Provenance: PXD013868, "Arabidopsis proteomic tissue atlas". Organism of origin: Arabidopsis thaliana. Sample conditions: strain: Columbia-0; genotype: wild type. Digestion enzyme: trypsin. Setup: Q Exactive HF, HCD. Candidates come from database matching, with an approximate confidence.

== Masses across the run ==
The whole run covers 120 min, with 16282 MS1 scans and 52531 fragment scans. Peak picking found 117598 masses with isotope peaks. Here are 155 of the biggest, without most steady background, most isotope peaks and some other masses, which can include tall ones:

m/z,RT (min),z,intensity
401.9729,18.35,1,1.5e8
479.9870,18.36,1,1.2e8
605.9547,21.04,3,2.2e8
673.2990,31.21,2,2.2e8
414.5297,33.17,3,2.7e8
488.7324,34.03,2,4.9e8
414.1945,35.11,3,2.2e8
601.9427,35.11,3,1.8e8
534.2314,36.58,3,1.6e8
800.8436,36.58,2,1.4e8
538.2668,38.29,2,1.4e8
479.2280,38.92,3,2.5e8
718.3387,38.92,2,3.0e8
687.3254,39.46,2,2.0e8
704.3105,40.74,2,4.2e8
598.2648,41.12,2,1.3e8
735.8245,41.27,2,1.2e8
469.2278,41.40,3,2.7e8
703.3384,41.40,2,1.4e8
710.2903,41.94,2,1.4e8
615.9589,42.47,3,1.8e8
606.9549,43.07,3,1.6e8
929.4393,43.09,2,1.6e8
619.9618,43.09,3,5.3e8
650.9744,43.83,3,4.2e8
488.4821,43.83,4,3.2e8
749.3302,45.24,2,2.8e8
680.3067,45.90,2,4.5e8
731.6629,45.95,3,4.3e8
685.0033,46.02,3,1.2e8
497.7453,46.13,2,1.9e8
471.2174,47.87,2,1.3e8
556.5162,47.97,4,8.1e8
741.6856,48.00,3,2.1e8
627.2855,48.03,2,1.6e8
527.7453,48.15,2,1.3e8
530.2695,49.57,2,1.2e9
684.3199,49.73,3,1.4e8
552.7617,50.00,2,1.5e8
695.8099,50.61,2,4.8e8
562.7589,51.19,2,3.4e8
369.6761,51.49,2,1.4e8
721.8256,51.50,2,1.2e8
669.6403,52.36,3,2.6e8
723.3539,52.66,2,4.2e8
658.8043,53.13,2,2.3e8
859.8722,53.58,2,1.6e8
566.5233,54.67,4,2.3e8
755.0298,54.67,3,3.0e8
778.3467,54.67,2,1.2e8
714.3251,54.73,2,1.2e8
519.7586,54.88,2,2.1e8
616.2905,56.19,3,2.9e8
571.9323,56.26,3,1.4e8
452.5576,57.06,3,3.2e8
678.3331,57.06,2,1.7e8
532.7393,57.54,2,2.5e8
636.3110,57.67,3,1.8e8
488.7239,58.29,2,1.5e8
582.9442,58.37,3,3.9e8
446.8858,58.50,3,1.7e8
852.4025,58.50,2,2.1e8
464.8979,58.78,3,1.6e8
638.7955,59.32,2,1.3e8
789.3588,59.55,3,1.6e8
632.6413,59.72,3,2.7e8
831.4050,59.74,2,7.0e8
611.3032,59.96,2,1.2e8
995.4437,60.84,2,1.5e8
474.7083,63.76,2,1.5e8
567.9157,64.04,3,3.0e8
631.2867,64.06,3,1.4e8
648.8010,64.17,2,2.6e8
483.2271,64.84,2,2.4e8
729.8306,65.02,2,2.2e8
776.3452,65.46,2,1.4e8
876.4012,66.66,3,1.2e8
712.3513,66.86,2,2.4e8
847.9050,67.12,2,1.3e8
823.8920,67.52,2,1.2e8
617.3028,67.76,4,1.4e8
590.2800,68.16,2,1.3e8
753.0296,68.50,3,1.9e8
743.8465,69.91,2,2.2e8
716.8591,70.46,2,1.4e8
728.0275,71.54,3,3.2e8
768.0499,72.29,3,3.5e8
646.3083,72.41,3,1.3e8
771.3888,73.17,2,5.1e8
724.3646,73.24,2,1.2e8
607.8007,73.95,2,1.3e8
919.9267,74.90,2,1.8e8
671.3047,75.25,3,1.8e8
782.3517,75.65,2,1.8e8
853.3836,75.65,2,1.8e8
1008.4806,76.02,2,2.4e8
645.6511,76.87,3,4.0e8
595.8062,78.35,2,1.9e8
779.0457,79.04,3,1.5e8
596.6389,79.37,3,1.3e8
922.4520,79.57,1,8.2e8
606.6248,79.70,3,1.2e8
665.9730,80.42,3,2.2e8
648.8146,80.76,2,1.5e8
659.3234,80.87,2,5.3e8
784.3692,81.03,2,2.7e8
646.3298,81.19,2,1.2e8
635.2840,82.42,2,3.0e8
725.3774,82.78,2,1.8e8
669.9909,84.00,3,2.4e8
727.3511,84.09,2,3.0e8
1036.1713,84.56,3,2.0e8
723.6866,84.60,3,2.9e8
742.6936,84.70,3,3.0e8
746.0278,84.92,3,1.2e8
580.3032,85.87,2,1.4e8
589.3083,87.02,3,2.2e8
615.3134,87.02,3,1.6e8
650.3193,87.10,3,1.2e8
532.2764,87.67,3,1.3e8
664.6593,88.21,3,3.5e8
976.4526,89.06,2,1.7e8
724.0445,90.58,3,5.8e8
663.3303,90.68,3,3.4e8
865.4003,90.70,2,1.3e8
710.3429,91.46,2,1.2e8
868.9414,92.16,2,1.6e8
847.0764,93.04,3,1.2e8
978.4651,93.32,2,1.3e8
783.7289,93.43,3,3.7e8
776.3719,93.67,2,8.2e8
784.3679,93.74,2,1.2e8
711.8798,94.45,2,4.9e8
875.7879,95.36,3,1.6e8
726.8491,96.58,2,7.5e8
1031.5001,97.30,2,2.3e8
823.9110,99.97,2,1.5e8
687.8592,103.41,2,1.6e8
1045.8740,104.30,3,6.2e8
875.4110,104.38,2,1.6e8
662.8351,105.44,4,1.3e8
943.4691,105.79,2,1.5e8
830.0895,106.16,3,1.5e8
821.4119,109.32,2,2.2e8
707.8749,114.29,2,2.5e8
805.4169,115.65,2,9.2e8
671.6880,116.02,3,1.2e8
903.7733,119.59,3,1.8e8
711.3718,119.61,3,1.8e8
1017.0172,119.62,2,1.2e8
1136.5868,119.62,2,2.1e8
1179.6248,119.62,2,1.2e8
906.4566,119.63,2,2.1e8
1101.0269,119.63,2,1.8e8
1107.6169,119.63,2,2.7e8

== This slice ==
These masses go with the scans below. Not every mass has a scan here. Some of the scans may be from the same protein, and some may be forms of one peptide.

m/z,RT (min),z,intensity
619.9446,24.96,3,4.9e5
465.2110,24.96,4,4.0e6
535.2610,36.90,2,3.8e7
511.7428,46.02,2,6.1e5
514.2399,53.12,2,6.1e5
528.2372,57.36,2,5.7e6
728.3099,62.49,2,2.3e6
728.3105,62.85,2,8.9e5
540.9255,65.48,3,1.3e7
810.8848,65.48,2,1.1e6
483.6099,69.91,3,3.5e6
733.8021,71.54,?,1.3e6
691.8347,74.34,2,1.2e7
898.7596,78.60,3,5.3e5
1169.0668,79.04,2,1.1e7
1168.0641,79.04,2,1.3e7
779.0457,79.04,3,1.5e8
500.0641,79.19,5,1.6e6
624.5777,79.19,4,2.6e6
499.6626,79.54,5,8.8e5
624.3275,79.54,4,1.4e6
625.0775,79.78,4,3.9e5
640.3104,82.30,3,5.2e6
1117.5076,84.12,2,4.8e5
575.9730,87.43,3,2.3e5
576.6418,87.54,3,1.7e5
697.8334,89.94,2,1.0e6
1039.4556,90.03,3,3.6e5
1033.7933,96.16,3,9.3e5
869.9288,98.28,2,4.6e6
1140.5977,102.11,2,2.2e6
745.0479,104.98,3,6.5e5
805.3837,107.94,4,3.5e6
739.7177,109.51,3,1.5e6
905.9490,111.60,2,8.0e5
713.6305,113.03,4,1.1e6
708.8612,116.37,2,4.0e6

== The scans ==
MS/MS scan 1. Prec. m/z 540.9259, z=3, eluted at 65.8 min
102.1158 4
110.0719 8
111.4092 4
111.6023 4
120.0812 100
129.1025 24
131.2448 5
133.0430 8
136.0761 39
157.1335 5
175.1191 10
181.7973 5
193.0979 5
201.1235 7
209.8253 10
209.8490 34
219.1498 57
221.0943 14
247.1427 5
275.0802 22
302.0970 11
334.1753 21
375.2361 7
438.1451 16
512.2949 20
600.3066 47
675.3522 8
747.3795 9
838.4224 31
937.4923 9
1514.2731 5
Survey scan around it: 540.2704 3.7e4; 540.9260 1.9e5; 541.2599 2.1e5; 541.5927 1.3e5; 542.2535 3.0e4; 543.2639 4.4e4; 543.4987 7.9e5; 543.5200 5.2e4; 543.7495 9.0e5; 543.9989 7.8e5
Best hit: FVC(cam)NYVYYHSLR - 0.99
Source protein: Pyrrolidone-carboxylate peptidase (AN1_LOCUS4820, A0A654EUU9)
Fragment ions:
175.1191  y1
375.2361  y3
512.2949  y4
675.3522  y5
838.4224  y6
937.4923  y7
247.1427  b2
219.1498  a2
201.1235  int(SL)
275.0802  int(C(cam)N)
438.1451  int(C(cam)NY)
110.0719  immonium H
120.0812  immonium F
133.0430  immonium C(cam)
136.0761  immonium Y

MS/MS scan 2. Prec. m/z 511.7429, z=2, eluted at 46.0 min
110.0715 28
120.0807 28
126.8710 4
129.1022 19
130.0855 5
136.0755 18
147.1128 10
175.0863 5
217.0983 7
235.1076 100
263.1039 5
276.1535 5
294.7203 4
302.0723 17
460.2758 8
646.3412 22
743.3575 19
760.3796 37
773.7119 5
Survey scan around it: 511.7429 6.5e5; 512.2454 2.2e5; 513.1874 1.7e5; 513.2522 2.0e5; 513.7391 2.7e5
Best hit: DFNGEALEK - 0.99
Source protein: Protein disulfide isomerase-like 1-2 (PDIL1-2, Q9SRG3)
Fragment ions:
147.1128  y1
276.1535  y2
460.2758  y4
646.3412  y6
760.3796  y7
263.1039  b2
129.1022  y1-H2O
130.0855  y1-NH3
743.3575  y7-NH3
235.1076  a2
120.0807  immonium F

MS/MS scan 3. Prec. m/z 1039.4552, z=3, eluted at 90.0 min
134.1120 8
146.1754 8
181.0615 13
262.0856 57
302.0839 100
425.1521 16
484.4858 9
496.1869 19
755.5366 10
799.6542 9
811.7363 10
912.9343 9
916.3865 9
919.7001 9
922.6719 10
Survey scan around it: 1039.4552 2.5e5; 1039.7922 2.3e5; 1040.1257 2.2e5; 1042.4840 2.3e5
Best hit: NM(ox)YAFSTTTYTGFQC(cam)TIDEETSEKFK at M+1 - 0.55
Source protein: Multiple organellar RNA editing factor 9, chloroplastic (MORF9, Q9LPZ1), if the peptide is right
Fragment ions:
262.0856  b2
425.1521  b3
496.1869  b4

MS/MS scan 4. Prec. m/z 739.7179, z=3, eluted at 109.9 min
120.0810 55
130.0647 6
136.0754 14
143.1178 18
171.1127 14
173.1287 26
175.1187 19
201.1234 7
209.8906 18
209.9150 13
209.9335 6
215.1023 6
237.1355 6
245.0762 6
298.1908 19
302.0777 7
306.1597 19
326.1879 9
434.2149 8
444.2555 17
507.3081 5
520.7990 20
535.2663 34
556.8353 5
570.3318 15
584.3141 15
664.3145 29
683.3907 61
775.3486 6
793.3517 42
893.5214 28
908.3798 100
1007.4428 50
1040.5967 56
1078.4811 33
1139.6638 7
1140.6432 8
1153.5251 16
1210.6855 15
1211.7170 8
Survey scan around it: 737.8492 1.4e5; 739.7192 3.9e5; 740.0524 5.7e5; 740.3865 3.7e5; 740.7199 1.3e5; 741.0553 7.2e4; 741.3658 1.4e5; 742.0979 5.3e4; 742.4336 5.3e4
Best hit: SLFVHVPLFVAVDEETQMR - 0.99
Source protein: Pyrrolidone-carboxylate peptidase (AN1_LOCUS4820, A0A654EUU9)
Fragment ions:
175.1187  y1
306.1597  y2
434.2149  y3
535.2663  y4
664.3145  y5
793.3517  y6
908.3798  y7
1007.4428  y8
1078.4811  y9
201.1234  b2
584.3141  b5
683.3907  b6
893.5214  b8
1040.5967  b9
520.7990  b9++
1139.6638  b10
570.3318  b10++
1210.6855  b11
775.3486  y6-H2O
173.1287  a2
143.1178  int(VA-CO)
171.1127  int(VA)
215.1023  int(VD)
237.1355  int(VH)
245.0762  int(DE)
120.0810  immonium F

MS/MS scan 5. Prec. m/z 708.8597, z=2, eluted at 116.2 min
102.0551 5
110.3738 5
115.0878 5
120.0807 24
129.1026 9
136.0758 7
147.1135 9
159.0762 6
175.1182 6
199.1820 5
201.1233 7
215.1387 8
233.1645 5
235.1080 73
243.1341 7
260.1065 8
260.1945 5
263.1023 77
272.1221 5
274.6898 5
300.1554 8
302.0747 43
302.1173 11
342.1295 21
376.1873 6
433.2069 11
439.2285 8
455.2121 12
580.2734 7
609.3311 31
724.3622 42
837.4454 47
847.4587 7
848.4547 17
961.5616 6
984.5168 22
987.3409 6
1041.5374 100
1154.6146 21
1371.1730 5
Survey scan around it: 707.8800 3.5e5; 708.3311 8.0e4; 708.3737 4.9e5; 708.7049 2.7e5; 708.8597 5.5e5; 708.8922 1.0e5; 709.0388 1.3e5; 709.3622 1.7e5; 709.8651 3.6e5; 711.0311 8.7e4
Best hit: DFIGFIDAVYTR - 0.99
Source protein: hypothetical protein (AT9943_LOCUS8077, A0A7G2EA57)
Fragment ions:
175.1182  y1
439.2285  y3
609.3311  y5
724.3622  y6
837.4454  y7
984.5168  y8
1041.5374  y9
1154.6146  y10
263.1023  b2
376.1873  b3
433.2069  b4
580.2734  b5
235.1080  a2
300.1554  int(IDA)
120.0807  immonium F
136.0758  immonium Y

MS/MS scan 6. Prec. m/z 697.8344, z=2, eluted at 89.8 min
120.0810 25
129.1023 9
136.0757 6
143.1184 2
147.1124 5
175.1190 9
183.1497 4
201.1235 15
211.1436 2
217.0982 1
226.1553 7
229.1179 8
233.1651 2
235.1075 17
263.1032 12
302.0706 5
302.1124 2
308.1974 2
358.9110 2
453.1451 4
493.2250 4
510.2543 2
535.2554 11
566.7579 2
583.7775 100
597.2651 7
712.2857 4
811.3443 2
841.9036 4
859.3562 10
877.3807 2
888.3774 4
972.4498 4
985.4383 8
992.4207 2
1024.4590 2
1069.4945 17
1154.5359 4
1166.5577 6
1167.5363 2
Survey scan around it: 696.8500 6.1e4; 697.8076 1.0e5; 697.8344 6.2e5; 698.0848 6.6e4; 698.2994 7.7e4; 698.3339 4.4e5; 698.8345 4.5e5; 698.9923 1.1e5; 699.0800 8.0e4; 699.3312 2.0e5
Best hit: DLPPIFDGYSDR - 0.99
Source protein: hypothetical protein (AT9943_LOCUS8077, A0A7G2EA57)
Fragment ions:
175.1190  y1
597.2651  y5
712.2857  y6
859.3562  y7
972.4498  y8
1069.4945  y9
535.2554  y9++
1166.5577  y10
583.7775  y10++
229.1179  b2
201.1235  a2
183.1497  int(LP-CO)
211.1436  int(LP)
235.1075  int(FD-CO)
263.1032  int(FD)
308.1974  int(LPP)
120.0810  immonium F
136.0757  immonium Y

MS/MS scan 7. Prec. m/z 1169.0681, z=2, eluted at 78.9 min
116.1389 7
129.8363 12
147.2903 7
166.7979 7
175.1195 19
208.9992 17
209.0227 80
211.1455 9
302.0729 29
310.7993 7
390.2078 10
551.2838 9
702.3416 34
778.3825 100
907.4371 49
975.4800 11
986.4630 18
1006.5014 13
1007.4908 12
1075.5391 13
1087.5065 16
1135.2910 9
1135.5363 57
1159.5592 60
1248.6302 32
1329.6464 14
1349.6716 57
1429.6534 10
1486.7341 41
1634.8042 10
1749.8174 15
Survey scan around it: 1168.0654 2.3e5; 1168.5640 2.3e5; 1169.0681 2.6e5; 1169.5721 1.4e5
Best hit: SVAESIDFHTIEVEPQYSGAR at M+2 - 0.99
Source protein: a variant or close relative of Serine/threonine-protein phosphatase 5 (PAPP5, Q84XU2)
Fragment ions:
175.1195  y1
390.2078  y4
778.3825  y7
907.4371  y8
1006.5014  y9
1135.5363  y10
1248.6302  y11
1349.6716  y12
1486.7341  y13
702.3416  b7
986.4630  b9
1087.5065  b10
1329.6464  b12
1159.5592  prec-NH3++

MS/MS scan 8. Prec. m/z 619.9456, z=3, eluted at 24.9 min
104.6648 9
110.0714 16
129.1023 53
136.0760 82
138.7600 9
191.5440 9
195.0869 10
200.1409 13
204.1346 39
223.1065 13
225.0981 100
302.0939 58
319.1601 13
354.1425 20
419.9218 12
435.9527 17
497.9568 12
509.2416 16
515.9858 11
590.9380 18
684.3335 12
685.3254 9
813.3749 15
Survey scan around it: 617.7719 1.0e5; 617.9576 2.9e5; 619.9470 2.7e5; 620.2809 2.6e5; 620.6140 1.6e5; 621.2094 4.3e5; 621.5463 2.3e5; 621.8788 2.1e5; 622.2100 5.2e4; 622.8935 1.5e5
Best hit: SHEVKDEGYEVEHDGK - 0.90
Source protein: Serine/threonine-protein phosphatase 5 (PAPP5, Q84XU2)
Fragment ions:
204.1346  y2
319.1601  y3
684.3335  y6
813.3749  y7
590.9380  y15+++
225.0981  b2
354.1425  b3
129.1023  y1-H2O
110.0714  immonium H
136.0760  immonium Y

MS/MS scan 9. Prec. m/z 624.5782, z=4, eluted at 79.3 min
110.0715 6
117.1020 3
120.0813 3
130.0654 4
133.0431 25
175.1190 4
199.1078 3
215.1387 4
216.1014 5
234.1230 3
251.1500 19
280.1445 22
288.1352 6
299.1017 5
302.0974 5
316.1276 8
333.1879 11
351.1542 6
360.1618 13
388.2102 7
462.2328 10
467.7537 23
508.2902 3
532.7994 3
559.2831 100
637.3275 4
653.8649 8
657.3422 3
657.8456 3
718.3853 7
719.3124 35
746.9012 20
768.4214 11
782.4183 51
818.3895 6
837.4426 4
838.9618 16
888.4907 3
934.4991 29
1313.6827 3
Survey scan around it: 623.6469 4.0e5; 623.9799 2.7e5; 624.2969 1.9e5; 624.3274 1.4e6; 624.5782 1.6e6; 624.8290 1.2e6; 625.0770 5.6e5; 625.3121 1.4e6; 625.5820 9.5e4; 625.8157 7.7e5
Best hit: LHHALLELHLEEGALVC(cam)PETGR at M+1 - 0.99
Source protein: Multifunctional methyltransferase subunit TRM112 homolog A (TRM112A, Q8LFJ5)
Fragment ions:
175.1190  y1
333.1879  y3
462.2328  y4
559.2831  y5
280.1445  y5++
719.3124  y6
360.1618  y6++
818.3895  y7
251.1500  b2
388.2102  b3
532.7994  b9++
653.8649  b11++
718.3853  b12++
746.9012  b13++
782.4183  b14++
838.9618  b15++
888.4907  b16++
351.1542  y6-H2O++
110.0715  immonium H
133.0431  immonium C(cam)

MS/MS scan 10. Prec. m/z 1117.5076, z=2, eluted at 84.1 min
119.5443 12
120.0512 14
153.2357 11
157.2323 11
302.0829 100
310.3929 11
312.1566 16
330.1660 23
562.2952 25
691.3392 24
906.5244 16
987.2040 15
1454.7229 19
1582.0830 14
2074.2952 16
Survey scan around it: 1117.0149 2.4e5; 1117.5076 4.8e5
Best hit: VETINDGM(ox)QEFYVEFNGPK at M+1 - 0.55; or VETIN(deam)DGM(ox)QEFYVEFNGPK - 0.05
Source protein: Ubiquitin-conjugating enzyme E2 4 (UBC4, P42748), if the peptide is right
Fragment ions (first sequence):
562.2952  y5
691.3392  y6
330.1660  b3
312.1566  b3-H2O

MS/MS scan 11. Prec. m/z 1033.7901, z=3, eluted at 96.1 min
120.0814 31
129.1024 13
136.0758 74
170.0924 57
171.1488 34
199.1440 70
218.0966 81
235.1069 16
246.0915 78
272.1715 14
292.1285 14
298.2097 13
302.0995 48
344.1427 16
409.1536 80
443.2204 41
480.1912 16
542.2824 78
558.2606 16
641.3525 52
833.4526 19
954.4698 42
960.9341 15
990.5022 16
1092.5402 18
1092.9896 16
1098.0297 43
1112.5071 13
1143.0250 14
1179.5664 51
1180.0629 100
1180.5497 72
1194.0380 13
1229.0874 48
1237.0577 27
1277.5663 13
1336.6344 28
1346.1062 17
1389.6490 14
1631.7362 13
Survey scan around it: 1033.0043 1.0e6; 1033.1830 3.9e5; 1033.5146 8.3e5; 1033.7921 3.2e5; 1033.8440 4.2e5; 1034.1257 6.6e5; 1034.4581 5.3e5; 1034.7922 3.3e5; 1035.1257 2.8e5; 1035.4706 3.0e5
Best hit: NMYAFSTTTYTGFQC(cam)TIDEETSEKFK - 0.60
Source protein: Multiple organellar RNA editing factor 9, chloroplastic (MORF9, Q9LPZ1), if the peptide is right
Fragment ions:
1112.5071  y9
1143.0250  y19++
1237.0577  y21++
1346.1062  y23++
246.0915  b2
409.1536  b3
480.1912  b4
129.1024  y1-H2O
218.0966  a2
120.0814  immonium F
136.0758  immonium Y

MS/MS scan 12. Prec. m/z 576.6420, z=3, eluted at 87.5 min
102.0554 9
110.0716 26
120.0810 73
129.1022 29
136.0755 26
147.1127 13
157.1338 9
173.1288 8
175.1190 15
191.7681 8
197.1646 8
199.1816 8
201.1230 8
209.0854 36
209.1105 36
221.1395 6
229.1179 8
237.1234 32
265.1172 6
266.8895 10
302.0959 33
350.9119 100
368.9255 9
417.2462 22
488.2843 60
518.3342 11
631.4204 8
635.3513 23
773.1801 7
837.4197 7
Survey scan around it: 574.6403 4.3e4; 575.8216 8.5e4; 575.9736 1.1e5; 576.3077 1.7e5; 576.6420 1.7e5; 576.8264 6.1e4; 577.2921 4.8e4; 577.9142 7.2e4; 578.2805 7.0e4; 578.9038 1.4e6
Best hit: KYLLLEEDSFALER at M+2 - 0.99
Source protein: hypothetical protein (At3g51500, A0A384L7W8)
Fragment ions:
175.1190  y1
417.2462  y3
488.2843  y4
635.3513  y5
518.3342  b4
631.4204  b5
102.0554  immonium E
120.0810  immonium F
136.0755  immonium Y

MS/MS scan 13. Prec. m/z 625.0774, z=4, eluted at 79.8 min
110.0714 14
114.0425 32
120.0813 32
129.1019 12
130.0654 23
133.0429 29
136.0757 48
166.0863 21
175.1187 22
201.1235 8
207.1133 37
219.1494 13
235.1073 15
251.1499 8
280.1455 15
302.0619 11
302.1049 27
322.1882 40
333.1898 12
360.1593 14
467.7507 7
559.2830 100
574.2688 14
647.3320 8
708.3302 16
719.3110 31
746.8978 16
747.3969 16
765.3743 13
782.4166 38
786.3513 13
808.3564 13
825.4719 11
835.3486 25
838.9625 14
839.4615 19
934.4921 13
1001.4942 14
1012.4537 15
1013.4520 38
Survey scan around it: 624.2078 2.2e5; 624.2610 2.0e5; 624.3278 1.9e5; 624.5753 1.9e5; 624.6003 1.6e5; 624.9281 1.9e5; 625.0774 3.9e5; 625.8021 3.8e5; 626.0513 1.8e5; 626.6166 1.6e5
Best hit: LHHALLELHLEEGALVC(cam)PETGR at M+3 - 0.90
Source protein: Multifunctional methyltransferase subunit TRM112 homolog A (TRM112A, Q8LFJ5)
Fragment ions:
175.1187  y1
333.1898  y3
559.2830  y5
280.1455  y5++
719.3110  y6
360.1593  y6++
251.1499  b2
746.8978  b13++
782.4166  b14++
838.9625  b15++
322.1882  int(HAL)
110.0714  immonium H
133.0429  immonium C(cam)
747.3969  b13++ 13C
839.4615  b15++ 13C

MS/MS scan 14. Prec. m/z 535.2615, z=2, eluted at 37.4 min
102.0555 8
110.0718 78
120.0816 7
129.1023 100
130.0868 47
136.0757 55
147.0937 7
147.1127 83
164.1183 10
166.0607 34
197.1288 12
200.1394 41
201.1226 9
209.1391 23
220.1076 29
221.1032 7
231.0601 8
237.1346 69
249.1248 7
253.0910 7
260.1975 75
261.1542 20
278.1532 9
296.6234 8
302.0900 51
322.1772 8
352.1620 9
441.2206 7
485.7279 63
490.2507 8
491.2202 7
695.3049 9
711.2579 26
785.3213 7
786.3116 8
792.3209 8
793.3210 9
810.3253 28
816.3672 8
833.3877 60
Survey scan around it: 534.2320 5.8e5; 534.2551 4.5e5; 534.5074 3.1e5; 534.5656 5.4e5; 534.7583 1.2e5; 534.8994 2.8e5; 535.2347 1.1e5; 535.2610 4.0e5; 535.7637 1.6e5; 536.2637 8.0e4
Best hit: VHDLDDDIK - 0.99
Source protein: Prefoldin subunit 4 (PFD4, Q9M4B5)
Fragment ions:
147.1127  y1
260.1975  y2
490.2507  y4
833.3877  y7
485.7279  y8++
237.1346  b2
352.1620  b3
695.3049  b6
810.3253  b7
129.1023  y1-H2O
130.0868  y1-NH3
816.3672  y7-NH3
792.3209  b7-H2O
209.1391  a2
231.0601  int(DD)
253.0910  int(HD)
110.0718  immonium H

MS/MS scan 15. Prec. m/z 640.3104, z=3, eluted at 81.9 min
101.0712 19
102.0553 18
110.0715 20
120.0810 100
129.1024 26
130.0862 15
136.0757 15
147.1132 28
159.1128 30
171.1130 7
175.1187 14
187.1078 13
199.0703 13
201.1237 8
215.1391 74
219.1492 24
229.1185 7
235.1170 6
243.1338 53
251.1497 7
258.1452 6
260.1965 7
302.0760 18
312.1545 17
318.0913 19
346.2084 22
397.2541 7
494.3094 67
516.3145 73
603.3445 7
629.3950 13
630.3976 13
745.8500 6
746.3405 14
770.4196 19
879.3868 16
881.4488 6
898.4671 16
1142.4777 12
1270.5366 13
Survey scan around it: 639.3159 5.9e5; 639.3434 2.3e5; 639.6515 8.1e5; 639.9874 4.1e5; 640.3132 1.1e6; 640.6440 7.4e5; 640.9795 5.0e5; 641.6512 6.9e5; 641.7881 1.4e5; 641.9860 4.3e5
Best hit: LESVSDDFQQEFPHIK - 0.99
Source protein: hypothetical protein (AT9943_LOCUS2132, A0A7G2DZ82)
Fragment ions:
147.1132  y1
260.1965  y2
397.2541  y3
494.3094  y4
770.4196  y6
745.8500  y12++
243.1338  b2
129.1024  y1-H2O
130.0862  y1-NH3
881.4488  y7-NH3
312.1545  b3-H2O
215.1391  a2
159.1128  int(SV-CO)
187.1078  int(SV)
235.1170  int(PH)
251.1497  int(HI)
318.0913  int(SDD)
101.0712  immonium Q
102.0553  immonium E
110.0715  immonium H
120.0810  immonium F

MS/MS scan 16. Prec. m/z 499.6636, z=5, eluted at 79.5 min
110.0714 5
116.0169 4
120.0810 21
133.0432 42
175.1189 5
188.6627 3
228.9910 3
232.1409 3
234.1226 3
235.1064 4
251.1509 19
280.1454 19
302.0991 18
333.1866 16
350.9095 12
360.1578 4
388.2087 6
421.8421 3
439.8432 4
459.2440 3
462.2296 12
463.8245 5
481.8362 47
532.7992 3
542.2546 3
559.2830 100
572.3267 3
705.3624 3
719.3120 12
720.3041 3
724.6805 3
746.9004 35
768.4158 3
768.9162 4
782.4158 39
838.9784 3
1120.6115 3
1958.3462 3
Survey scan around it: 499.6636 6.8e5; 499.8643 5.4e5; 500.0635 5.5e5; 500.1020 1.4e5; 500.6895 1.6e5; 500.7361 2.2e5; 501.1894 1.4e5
Best hit: LHHALLELHLEEGALVC(cam)PETGR - 0.99
Source protein: Multifunctional methyltransferase subunit TRM112 homolog A (TRM112A, Q8LFJ5)
Fragment ions:
175.1189  y1
232.1409  y2
333.1866  y3
462.2296  y4
559.2830  y5
280.1454  y5++
719.3120  y6
360.1578  y6++
251.1509  b2
388.2087  b3
459.2440  b4
572.3267  b5
532.7992  b9++
746.9004  b13++
782.4158  b14++
542.2546  y5-NH3
110.0714  immonium H
133.0432  immonium C(cam)

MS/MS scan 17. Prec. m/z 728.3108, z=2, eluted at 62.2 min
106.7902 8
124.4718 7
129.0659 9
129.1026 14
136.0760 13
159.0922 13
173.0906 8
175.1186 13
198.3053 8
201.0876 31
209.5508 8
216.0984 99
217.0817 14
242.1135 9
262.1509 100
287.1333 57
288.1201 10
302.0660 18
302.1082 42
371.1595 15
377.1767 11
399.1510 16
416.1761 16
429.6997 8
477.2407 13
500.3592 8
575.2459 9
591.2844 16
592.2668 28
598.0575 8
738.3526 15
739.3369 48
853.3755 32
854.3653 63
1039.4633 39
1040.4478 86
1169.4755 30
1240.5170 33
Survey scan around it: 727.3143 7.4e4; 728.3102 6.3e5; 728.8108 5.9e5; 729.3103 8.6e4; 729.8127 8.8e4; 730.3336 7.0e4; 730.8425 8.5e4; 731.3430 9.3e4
Best hit: TNAEWDFNTN(deam)SR - 0.80; or TNAEWDFN(deam)TNSR - 0.15
Source protein: Carbamoyl phosphate synthase small chain, chloroplastic (CARA, Q9LVW7)
Fragment ions (first sequence):
175.1186  y1
262.1509  y2
377.1767  y3
592.2668  y5
739.3369  y6
854.3653  y7
1040.4478  y8
1169.4755  y9
1240.5170  y10
216.0984  b2
287.1333  b3
416.1761  b4
575.2459  y5-NH3
399.1510  b4-NH3
173.0906  int(AE-CO)
201.0876  int(AE)
217.0817  int(TN(deam))
159.0922  immonium W

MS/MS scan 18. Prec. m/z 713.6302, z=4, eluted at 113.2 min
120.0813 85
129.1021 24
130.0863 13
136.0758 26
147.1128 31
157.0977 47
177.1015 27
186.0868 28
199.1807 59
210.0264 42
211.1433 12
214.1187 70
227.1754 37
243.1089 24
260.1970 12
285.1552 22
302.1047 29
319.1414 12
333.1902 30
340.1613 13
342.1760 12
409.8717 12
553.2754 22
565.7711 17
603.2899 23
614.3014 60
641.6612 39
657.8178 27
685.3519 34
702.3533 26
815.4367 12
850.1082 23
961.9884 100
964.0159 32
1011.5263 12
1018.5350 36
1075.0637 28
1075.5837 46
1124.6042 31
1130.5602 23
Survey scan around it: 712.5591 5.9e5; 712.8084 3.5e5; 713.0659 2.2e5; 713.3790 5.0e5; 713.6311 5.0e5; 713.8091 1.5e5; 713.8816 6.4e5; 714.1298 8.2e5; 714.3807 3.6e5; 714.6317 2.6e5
Best hit: VGGFGGQVILPLAHTIEHEEFMEVIK at M+1 - 0.90
Source protein: Homeobox-leucine zipper protein ATHB-15 (ATHB-15, Q9ZU11)
Fragment ions:
147.1128  y1
260.1970  y2
961.9884  y16++
641.6612  y16+++
1018.5350  y17++
1075.0637  y18++
1124.6042  y19++
157.0977  b2
214.1187  b3
603.2899  b7
702.3533  b8
815.4367  b9
130.0863  y1-NH3
129.1021  a2
186.0868  int(GQ)
199.1807  int(IL-CO)
211.1433  int(LP)
227.1754  int(IL)
243.1089  int(GGQ)
285.1552  int(GQV)
319.1414  int(GGFG)
342.1760  int(GGQV)
120.0813  immonium F

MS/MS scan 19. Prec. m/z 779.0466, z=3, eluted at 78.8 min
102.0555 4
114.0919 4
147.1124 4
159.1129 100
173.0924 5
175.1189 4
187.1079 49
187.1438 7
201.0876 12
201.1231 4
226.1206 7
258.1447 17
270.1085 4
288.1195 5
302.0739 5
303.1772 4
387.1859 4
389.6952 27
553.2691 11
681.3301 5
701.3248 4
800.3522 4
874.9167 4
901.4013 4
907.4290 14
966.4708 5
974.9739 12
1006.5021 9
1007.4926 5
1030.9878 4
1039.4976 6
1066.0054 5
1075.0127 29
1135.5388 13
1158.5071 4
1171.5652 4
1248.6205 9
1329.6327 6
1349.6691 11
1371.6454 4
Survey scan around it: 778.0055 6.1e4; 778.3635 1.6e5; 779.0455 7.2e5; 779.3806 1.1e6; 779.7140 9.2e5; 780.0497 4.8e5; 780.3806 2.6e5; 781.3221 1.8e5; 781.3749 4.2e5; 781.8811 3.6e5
Best hit: SVAESIDFHTIEVEPQYSGAR - 0.99
Source protein: a variant or close relative of Serine/threonine-protein phosphatase 5 (PAPP5, Q84XU2)
Fragment ions:
175.1189  y1
303.1772  y3
553.2691  y5
681.3301  y6
389.6952  y7++
907.4290  y8
1006.5021  y9
1135.5388  y10
1248.6205  y11
1349.6691  y12
874.9167  y15++
974.9739  y17++
1039.4976  y18++
1075.0127  y19++
187.1079  b2
258.1447  b3
387.1859  b4
1329.6327  b12
1030.9878  y18-NH3++
1066.0054  y19-H2O++
159.1129  a2
173.0924  int(AE-CO)
201.0876  int(AE)
201.1231  int(SI)
226.1206  int(PQ)
270.1085  int(AES-H2O)
288.1195  int(AES)
102.0555  immonium E

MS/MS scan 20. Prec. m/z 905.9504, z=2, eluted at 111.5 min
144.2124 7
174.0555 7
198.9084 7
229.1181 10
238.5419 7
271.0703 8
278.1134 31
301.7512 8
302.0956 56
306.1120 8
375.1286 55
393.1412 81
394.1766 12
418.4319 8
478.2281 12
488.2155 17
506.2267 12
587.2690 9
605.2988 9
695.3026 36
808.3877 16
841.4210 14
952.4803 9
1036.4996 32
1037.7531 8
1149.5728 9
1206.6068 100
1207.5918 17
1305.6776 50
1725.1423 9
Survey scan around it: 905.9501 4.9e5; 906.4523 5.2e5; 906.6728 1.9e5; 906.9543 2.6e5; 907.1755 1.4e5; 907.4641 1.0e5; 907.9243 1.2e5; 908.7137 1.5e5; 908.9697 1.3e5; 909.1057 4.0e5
Best hit: SW(kyn)DIVGIDLISDVSC(cam)K - 0.80; or SW(kyn)DIVGLDLISDVSC(cam)K - 0.05
Source protein: Carbamoyl phosphate synthase small chain, chloroplastic (CARA, Q9LVW7)
Fragment ions (first sequence):
394.1766  y3
695.3026  y6
808.3877  y7
1036.4996  y9
1149.5728  y10
1206.6068  y11
1305.6776  y12
278.1134  b2
393.1412  b3
506.2267  b4
605.2988  b5
375.1286  b3-H2O
488.2155  b4-H2O
478.2281  a4
229.1181  int(DI)

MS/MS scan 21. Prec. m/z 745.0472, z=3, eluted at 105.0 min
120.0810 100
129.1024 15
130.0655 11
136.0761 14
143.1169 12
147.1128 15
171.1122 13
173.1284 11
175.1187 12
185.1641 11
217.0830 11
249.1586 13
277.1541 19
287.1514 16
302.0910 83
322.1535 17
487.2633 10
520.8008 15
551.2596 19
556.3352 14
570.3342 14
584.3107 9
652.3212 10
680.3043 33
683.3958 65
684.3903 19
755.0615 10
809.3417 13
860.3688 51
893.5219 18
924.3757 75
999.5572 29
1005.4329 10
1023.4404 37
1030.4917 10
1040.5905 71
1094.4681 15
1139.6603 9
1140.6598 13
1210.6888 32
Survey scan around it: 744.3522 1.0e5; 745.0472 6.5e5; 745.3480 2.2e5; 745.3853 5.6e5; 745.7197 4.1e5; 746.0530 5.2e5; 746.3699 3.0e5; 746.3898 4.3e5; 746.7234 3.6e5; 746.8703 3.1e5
Against scan 4, this peptide measures about 15.99 Da heavier. Shared peaks include that scan's b6, b8, b9, b9++, b10, b10++, b11 and y1. Shifted by that mass: that scan's y2 to 322.1535, y4 to 551.2596, y5 to 680.3043, y6 to 809.3417, y7 to 924.3757.
Best hit: SLFVHVPLFVAVDEETQM(ox)R - 0.99
Source protein: Pyrrolidone-carboxylate peptidase (AN1_LOCUS4820, A0A654EUU9)
Fragment ions:
175.1187  y1
322.1535  y2
551.2596  y4
680.3043  y5
809.3417  y6
924.3757  y7
1023.4404  y8
1094.4681  y9
584.3107  b5
683.3958  b6
893.5219  b8
1040.5905  b9
520.8008  b9++
1139.6603  b10
570.3342  b10++
1210.6888  b11
487.2633  y4-CH4SO
860.3688  y7-CH4SO
1005.4329  y8-H2O
173.1284  a2
143.1169  int(VA-CO)
171.1122  int(VA)
120.0810  immonium F
1140.6598  b10 13C

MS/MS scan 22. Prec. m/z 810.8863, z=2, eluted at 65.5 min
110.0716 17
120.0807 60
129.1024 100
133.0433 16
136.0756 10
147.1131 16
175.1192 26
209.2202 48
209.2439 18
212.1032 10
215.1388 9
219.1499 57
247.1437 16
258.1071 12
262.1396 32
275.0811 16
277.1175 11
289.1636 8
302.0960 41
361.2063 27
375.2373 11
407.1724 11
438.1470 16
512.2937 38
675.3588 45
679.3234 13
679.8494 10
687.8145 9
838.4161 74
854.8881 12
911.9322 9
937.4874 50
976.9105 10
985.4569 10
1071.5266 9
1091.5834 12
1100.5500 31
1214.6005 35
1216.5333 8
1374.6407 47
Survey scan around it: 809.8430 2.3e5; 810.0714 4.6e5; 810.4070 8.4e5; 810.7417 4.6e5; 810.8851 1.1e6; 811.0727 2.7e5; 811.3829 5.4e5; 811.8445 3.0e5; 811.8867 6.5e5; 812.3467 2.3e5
Same neutral mass as scan 1, in a different charge state and at about the same time. Shared peaks include that scan's b2, y1, y3, y4, y5, y6 and y7.
Best hit: FVC(cam)NYVYYHSLR - 0.99
Source protein: Pyrrolidone-carboxylate peptidase (AN1_LOCUS4820, A0A654EUU9)
Fragment ions:
175.1192  y1
375.2373  y3
512.2937  y4
675.3588  y5
838.4161  y6
937.4874  y7
1100.5500  y8
1214.6005  y9
1374.6407  y10
687.8145  y10++
247.1437  b2
407.1724  b3
219.1499  a2
275.0811  int(C(cam)N)
438.1470  int(C(cam)NY)
110.0716  immonium H
120.0807  immonium F
133.0433  immonium C(cam)
136.0756  immonium Y

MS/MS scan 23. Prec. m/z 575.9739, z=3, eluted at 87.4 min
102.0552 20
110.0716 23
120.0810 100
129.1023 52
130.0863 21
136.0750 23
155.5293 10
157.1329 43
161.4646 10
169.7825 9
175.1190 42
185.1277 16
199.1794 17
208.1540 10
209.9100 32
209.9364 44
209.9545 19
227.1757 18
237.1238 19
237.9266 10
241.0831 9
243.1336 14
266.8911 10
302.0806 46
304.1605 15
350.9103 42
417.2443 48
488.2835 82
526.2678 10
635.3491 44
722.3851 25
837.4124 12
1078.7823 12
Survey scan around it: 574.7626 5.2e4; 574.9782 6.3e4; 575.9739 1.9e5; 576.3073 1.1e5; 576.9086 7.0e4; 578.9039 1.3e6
Best hit: KYLLLEEDSFALER - 0.99
Source protein: hypothetical protein (At3g51500, A0A384L7W8)
Fragment ions:
175.1190  y1
304.1605  y2
417.2443  y3
488.2835  y4
635.3491  y5
722.3851  y6
837.4124  y7
157.1329  int(AL-CO)
185.1277  int(AL)
199.1794  int(LL-CO)
227.1757  int(LL)
243.1336  int(LE)
102.0552  immonium E
120.0810  immonium F
136.0750  immonium Y

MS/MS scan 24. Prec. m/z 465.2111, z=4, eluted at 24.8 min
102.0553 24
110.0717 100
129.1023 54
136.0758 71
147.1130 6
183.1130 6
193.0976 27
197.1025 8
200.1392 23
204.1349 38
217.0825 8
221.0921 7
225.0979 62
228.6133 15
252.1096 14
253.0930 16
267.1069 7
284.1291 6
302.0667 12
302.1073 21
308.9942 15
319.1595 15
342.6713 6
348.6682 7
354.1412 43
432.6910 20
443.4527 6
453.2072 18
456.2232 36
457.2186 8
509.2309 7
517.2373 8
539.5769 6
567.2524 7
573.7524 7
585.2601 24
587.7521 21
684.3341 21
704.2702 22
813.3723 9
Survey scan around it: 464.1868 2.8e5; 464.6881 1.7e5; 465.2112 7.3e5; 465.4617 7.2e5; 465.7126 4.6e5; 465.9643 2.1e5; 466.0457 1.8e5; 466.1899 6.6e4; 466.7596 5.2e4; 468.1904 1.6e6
The same neutral mass as scan 8, at another charge and at about the same time. The peaks in common include that scan's b2, b3, y2, y3, y6 and y7.
Best hit: SHEVKDEGYEVEHDGK - 0.99
Source protein: Serine/threonine-protein phosphatase 5 (PAPP5, Q84XU2)
Fragment ions:
147.1130  y1
204.1349  y2
319.1595  y3
456.2232  y4
228.6133  y4++
585.2601  y5
684.3341  y6
342.6713  y6++
813.3723  y7
517.2373  y9++
443.4527  y15++++
225.0979  b2
354.1412  b3
453.2072  b4
348.6682  b6++
587.7521  b10++
129.1023  y1-H2O
567.2524  y5-H2O
284.1291  y5-H2O++
432.6910  b8-H2O++
197.1025  a2
193.0976  int(GY-CO)
221.0921  int(GY)
253.0930  int(HD)
267.1069  int(HE)
102.0553  immonium E
110.0717  immonium H
136.0758  immonium Y

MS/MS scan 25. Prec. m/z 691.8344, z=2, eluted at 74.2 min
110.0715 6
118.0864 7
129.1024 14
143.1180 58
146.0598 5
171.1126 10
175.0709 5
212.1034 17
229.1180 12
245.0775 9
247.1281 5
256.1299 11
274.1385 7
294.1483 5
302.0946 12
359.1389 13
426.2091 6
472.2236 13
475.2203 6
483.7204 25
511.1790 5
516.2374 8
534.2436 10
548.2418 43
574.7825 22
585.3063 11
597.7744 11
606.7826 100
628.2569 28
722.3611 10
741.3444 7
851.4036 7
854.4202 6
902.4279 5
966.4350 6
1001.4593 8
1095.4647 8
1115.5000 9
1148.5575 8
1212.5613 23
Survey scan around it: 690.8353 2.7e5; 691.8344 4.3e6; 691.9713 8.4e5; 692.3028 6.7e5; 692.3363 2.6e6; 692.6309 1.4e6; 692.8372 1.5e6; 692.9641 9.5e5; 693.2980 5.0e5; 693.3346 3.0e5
Best hit: GIPNM(ox)LLHEDEV - 0.99
Source protein: Multifunctional methyltransferase subunit TRM112 homolog A (TRM112A, Q8LFJ5) (or a close relative)
Fragment ions:
118.0864  y1
247.1281  y2
628.2569  y5
741.3444  y6
854.4202  y7
1001.4593  y8
1115.5000  y9
1212.5613  y10
606.7826  y10++
171.1126  b2
229.1180  y2-H2O
1148.5575  y10-CH4SO
574.7825  y10-CH4SO++
597.7744  y10-H2O++
143.1180  a2
212.1034  int(PN)
245.0775  int(ED)
359.1389  int(PNM(ox))
472.2236  int(IPNM(ox))
511.1790  int(HEDE)
585.3063  int(PNM(ox)LL)
722.3611  int(PNM(ox)LLH)
110.0715  immonium H

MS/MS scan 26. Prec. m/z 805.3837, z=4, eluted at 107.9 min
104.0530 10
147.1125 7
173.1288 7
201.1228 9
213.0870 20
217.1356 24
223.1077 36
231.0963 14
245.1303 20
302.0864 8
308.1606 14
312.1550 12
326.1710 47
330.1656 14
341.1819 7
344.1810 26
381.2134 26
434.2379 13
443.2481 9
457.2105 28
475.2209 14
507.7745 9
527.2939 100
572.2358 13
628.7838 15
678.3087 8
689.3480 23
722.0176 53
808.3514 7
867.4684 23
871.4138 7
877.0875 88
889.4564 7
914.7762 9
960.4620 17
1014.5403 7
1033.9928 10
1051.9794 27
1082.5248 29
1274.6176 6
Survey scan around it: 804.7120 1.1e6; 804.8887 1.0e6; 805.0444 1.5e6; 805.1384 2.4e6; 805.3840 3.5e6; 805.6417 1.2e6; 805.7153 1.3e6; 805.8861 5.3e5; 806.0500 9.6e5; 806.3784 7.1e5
Best hit: ETIMLPGC(cam)DYN(deam)HWLIVMEFPKDPAPSR at M+1 - 0.80; or ETIMLPGC(cam)DYNHWLIVMEFPKDPAPSR at M+2 - 0.10
Source protein: Multiple organellar RNA editing factor 9, chloroplastic (MORF9, Q9LPZ1)
Fragment ions (first sequence):
527.2939  y5
867.4684  y8
434.2379  y8++
1014.5403  y9
507.7745  y9++
1274.6176  y11
231.0963  b2
344.1810  b3
475.2209  b4
213.0870  b2-H2O
326.1710  b3-H2O
457.2105  b4-H2O
341.1819  int(PKD)
104.0530  immonium M

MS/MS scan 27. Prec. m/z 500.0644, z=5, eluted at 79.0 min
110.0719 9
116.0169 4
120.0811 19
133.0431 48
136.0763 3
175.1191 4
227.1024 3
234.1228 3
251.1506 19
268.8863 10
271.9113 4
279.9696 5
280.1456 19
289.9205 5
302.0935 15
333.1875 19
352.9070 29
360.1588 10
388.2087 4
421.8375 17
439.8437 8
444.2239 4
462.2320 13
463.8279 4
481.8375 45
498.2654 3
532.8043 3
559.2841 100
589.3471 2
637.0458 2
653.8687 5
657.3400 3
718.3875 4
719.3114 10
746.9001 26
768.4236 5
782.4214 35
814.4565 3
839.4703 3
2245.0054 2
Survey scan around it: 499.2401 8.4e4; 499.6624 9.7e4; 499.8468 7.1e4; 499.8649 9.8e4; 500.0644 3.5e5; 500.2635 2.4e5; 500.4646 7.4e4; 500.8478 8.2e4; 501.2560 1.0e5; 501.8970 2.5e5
Best hit: LHHALLELHLEEGALVC(cam)PETGR at M+2 - 0.99
Source protein: Multifunctional methyltransferase subunit TRM112 homolog A (TRM112A, Q8LFJ5)
Fragment ions:
175.1191  y1
333.1875  y3
462.2320  y4
559.2841  y5
280.1456  y5++
719.3114  y6
360.1588  y6++
251.1506  b2
388.2087  b3
814.4565  b7
532.8043  b9++
589.3471  b10++
653.8687  b11++
718.3875  b12++
746.9001  b13++
498.2654  b13+++
782.4214  b14++
444.2239  y4-H2O
227.1024  int(PE)
110.0719  immonium H
133.0431  immonium C(cam)

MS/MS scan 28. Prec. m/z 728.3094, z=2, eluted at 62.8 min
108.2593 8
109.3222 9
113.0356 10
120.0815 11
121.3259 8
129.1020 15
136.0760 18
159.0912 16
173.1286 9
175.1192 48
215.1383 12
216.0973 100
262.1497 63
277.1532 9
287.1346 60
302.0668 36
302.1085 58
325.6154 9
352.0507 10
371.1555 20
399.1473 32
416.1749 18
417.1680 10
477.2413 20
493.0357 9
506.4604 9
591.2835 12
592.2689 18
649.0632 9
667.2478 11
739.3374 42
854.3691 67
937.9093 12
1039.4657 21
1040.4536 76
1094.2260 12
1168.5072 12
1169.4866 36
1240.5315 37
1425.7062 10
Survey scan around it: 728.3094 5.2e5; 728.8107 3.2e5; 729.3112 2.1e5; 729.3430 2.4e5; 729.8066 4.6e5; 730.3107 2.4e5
Best hit: TNAEWDFN(deam)TNSR - 0.90; or TNAEWDFNTN(deam)SR - 0.10
Source protein: Carbamoyl phosphate synthase small chain, chloroplastic (CARA, Q9LVW7)
Fragment ions (first sequence):
175.1192  y1
262.1497  y2
477.2413  y4
592.2689  y5
739.3374  y6
854.3691  y7
1040.4536  y8
1169.4866  y9
1240.5315  y10
216.0973  b2
287.1346  b3
416.1749  b4
399.1473  b4-NH3
120.0815  immonium F
159.0912  immonium W

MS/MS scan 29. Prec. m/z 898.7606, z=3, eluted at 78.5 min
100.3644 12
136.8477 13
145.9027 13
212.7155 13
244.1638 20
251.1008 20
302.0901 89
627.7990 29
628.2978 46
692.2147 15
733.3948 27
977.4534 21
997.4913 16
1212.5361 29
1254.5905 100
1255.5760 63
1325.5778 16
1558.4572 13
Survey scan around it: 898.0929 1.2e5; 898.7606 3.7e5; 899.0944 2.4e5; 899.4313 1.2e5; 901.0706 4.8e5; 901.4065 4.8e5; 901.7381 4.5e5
Best hit: DYGGDKYINGEIIPC(cam)TYPTYQPK at M+2 - 0.90
Source protein: Multiple organellar RNA editing factor 9, chloroplastic (MORF9, Q9LPZ1)
Fragment ions:
244.1638  y2
733.3948  y6
997.4913  y8
1254.5905  y10
627.7990  y10++
1212.5361  b11
1325.5778  b12
251.1008  a2
628.2978  y10++ 13C

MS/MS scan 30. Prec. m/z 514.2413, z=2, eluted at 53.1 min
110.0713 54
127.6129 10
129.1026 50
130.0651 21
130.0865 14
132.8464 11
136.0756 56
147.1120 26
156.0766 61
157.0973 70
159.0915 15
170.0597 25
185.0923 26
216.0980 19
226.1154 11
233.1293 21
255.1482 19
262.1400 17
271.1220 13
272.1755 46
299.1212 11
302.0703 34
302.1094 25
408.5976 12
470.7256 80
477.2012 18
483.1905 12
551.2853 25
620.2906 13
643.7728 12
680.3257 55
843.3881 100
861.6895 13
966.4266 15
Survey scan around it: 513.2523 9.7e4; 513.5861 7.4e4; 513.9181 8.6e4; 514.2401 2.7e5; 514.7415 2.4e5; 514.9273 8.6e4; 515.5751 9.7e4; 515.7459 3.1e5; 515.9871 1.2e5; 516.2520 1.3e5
Best hit: SPYEW(kyn)VDK - 0.90
Source protein: Carbamoyl phosphate synthase small chain, chloroplastic (CARA, Q9LVW7)
Fragment ions:
147.1120  y1
262.1400  y2
551.2853  y4
680.3257  y5
843.3881  y6
470.7256  y7++
185.0923  b2
477.2012  b4
129.1026  y1-H2O
130.0865  y1-NH3
157.0973  a2
483.1905  int(YEW(kyn))
136.0756  immonium Y
159.0915  immonium W

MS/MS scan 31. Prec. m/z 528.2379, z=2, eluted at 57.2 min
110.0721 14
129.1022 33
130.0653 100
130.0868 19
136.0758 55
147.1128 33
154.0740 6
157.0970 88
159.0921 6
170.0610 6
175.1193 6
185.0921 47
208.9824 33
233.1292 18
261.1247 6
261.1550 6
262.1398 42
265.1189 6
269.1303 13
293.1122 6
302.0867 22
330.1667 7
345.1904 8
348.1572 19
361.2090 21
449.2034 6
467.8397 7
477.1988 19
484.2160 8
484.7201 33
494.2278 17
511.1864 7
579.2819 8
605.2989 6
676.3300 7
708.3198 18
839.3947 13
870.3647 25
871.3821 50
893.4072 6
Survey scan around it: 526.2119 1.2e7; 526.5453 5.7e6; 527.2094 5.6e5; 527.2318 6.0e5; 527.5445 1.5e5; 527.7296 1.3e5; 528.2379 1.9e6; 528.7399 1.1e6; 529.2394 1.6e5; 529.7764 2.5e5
Compared with scan 30, the neutral mass is about 27.99 Da heavier. The peaks in common include that scan's b2, b4, y1 and y2. Shifted by that mass, divided by the ion's charge: that scan's y4 to 579.2819, y5 to 708.3198, y6 to 871.3821, y7++ to 484.7201.
Best hit: SPYEW(diox)VDK - 0.90
Source protein: Carbamoyl phosphate synthase small chain, chloroplastic (CARA, Q9LVW7)
Fragment ions:
147.1128  y1
262.1398  y2
361.2090  y3
579.2819  y4
708.3198  y5
871.3821  y6
484.7201  y7++
185.0921  b2
348.1572  b3
477.1988  b4
129.1022  y1-H2O
130.0868  y1-NH3
157.0970  a2
449.2034  a4
233.1292  int(PY-CO)
261.1247  int(PY)
265.1189  int(YE-CO)
293.1122  int(YE)
511.1864  int(YEW(diox))
136.0758  immonium Y
159.0921  immonium W

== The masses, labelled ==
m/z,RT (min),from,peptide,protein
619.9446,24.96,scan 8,SHEVKDEGYEVEHDGK,PAPP5
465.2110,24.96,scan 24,SHEVKDEGYEVEHDGK,PAPP5
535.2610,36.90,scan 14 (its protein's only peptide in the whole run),VHDLDDDIK,PFD4 (rests on one peptide)
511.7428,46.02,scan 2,DFNGEALEK,PDIL1-2
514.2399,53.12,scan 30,SPYEW(kyn)VDK,CARA
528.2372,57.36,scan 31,SPYEW(diox)VDK,CARA
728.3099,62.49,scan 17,TNAEWDFNTN(deam)SR (site uncertain),CARA
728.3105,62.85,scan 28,TNAEWDFN(deam)TNSR (site uncertain),CARA
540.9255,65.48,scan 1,FVC(cam)NYVYYHSLR,Pyrrolidone-carboxylate peptidase (A0A654EUU9)
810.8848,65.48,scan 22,FVC(cam)NYVYYHSLR,Pyrrolidone-carboxylate peptidase (A0A654EUU9)
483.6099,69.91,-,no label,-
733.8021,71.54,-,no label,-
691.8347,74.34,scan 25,GIPNM(ox)LLHEDEV,TRM112A (or a close relative)
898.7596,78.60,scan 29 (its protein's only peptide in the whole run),DYGGDKYINGEIIPC(cam)TYPTYQPK at M+2,MORF9 (rests on one peptide)
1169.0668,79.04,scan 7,SVAESIDFHTIEVEPQYSGAR at M+2,a variant or close relative of PAPP5
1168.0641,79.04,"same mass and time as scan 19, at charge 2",SVAESIDFHTIEVEPQYSGAR,a variant or close relative of PAPP5
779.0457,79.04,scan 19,SVAESIDFHTIEVEPQYSGAR,a variant or close relative of PAPP5
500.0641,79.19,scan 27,LHHALLELHLEEGALVC(cam)PETGR at M+2,TRM112A
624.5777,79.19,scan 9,LHHALLELHLEEGALVC(cam)PETGR at M+1,TRM112A
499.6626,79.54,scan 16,LHHALLELHLEEGALVC(cam)PETGR,TRM112A
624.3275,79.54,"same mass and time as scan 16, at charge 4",LHHALLELHLEEGALVC(cam)PETGR,TRM112A
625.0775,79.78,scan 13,LHHALLELHLEEGALVC(cam)PETGR at M+3,TRM112A
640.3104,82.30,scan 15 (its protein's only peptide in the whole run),LESVSDDFQQEFPHIK,hypothetical protein (A0A7G2DZ82) (rests on one peptide)
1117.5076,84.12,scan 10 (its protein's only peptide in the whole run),VETINDGM(ox)QEFYVEFNGPK at M+1 (uncertain),"UBC4, if the peptide is right (rests on one peptide)"
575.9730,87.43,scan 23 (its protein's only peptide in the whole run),KYLLLEEDSFALER,hypothetical protein (A0A384L7W8) (rests on one peptide)
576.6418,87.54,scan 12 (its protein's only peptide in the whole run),KYLLLEEDSFALER at M+2,hypothetical protein (A0A384L7W8) (rests on one peptide)
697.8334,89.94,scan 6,DLPPIFDGYSDR,hypothetical protein (A0A7G2EA57)
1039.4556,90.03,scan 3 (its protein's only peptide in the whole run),NM(ox)YAFSTTTYTGFQC(cam)TIDEETSEKFK at M+1 (uncertain),"MORF9, if the peptide is right (rests on one peptide)"
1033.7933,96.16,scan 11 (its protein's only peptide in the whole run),NMYAFSTTTYTGFQC(cam)TIDEETSEKFK (uncertain),"MORF9, if the peptide is right (rests on one peptide)"
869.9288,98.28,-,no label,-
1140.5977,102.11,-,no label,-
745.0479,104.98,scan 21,SLFVHVPLFVAVDEETQM(ox)R,Pyrrolidone-carboxylate peptidase (A0A654EUU9)
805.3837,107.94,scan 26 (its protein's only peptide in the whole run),ETIMLPGC(cam)DYN(deam)HWLIVMEFPKDPAPSR at M+1 (uncertain),MORF9 (rests on one peptide)
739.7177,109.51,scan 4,SLFVHVPLFVAVDEETQMR,Pyrrolidone-carboxylate peptidase (A0A654EUU9)
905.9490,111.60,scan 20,SW(kyn)DIVGIDLISDVSC(cam)K (I or L uncertain),CARA
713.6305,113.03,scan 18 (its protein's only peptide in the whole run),VGGFGGQVILPLAHTIEHEEFMEVIK at M+1,ATHB-15 (rests on one peptide)
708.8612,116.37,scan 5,DFIGFIDAVYTR,hypothetical protein (A0A7G2EA57)

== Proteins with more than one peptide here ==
- Scans 1, 4, 21 and 22: 2 peptides of Pyrrolidone-carboxylate peptidase (AN1_LOCUS4820, A0A654EUU9). These scans cover residues 167-178 and 187-205 of its 219 residues.
- Scans 5 and 6: 2 peptides of hypothetical protein (AT9943_LOCUS8077, A0A7G2EA57). These scans cover residues 83-94 and 183-194 of its 714 residues.
- Scans 7, 8, 19 and 24: 2 peptides of Serine/threonine-protein phosphatase 5 (PAPP5, Q84XU2) or of its close relatives.
- Scans 9, 13, 16, 25 and 27: 2 peptides of Multifunctional methyltransferase subunit TRM112 homolog A (TRM112A, Q8LFJ5). These scans cover residues 85-106 and 113-124 of its 124 residues. 1 of the peptides could also come from a close relative.
- Scans 17, 20, 28, 30 and 31: 3 peptides of Carbamoyl phosphate synthase small chain, chloroplastic (CARA, Q9LVW7). These scans cover residues 202-237 of its 430 residues.
- Scans 26 and 29: 2 peptides of Multiple organellar RNA editing factor 9, chloroplastic (MORF9, Q9LPZ1). These scans cover residues 78-104 and 173-195 of its 232 residues. Scans 3 and 11 may belong here too.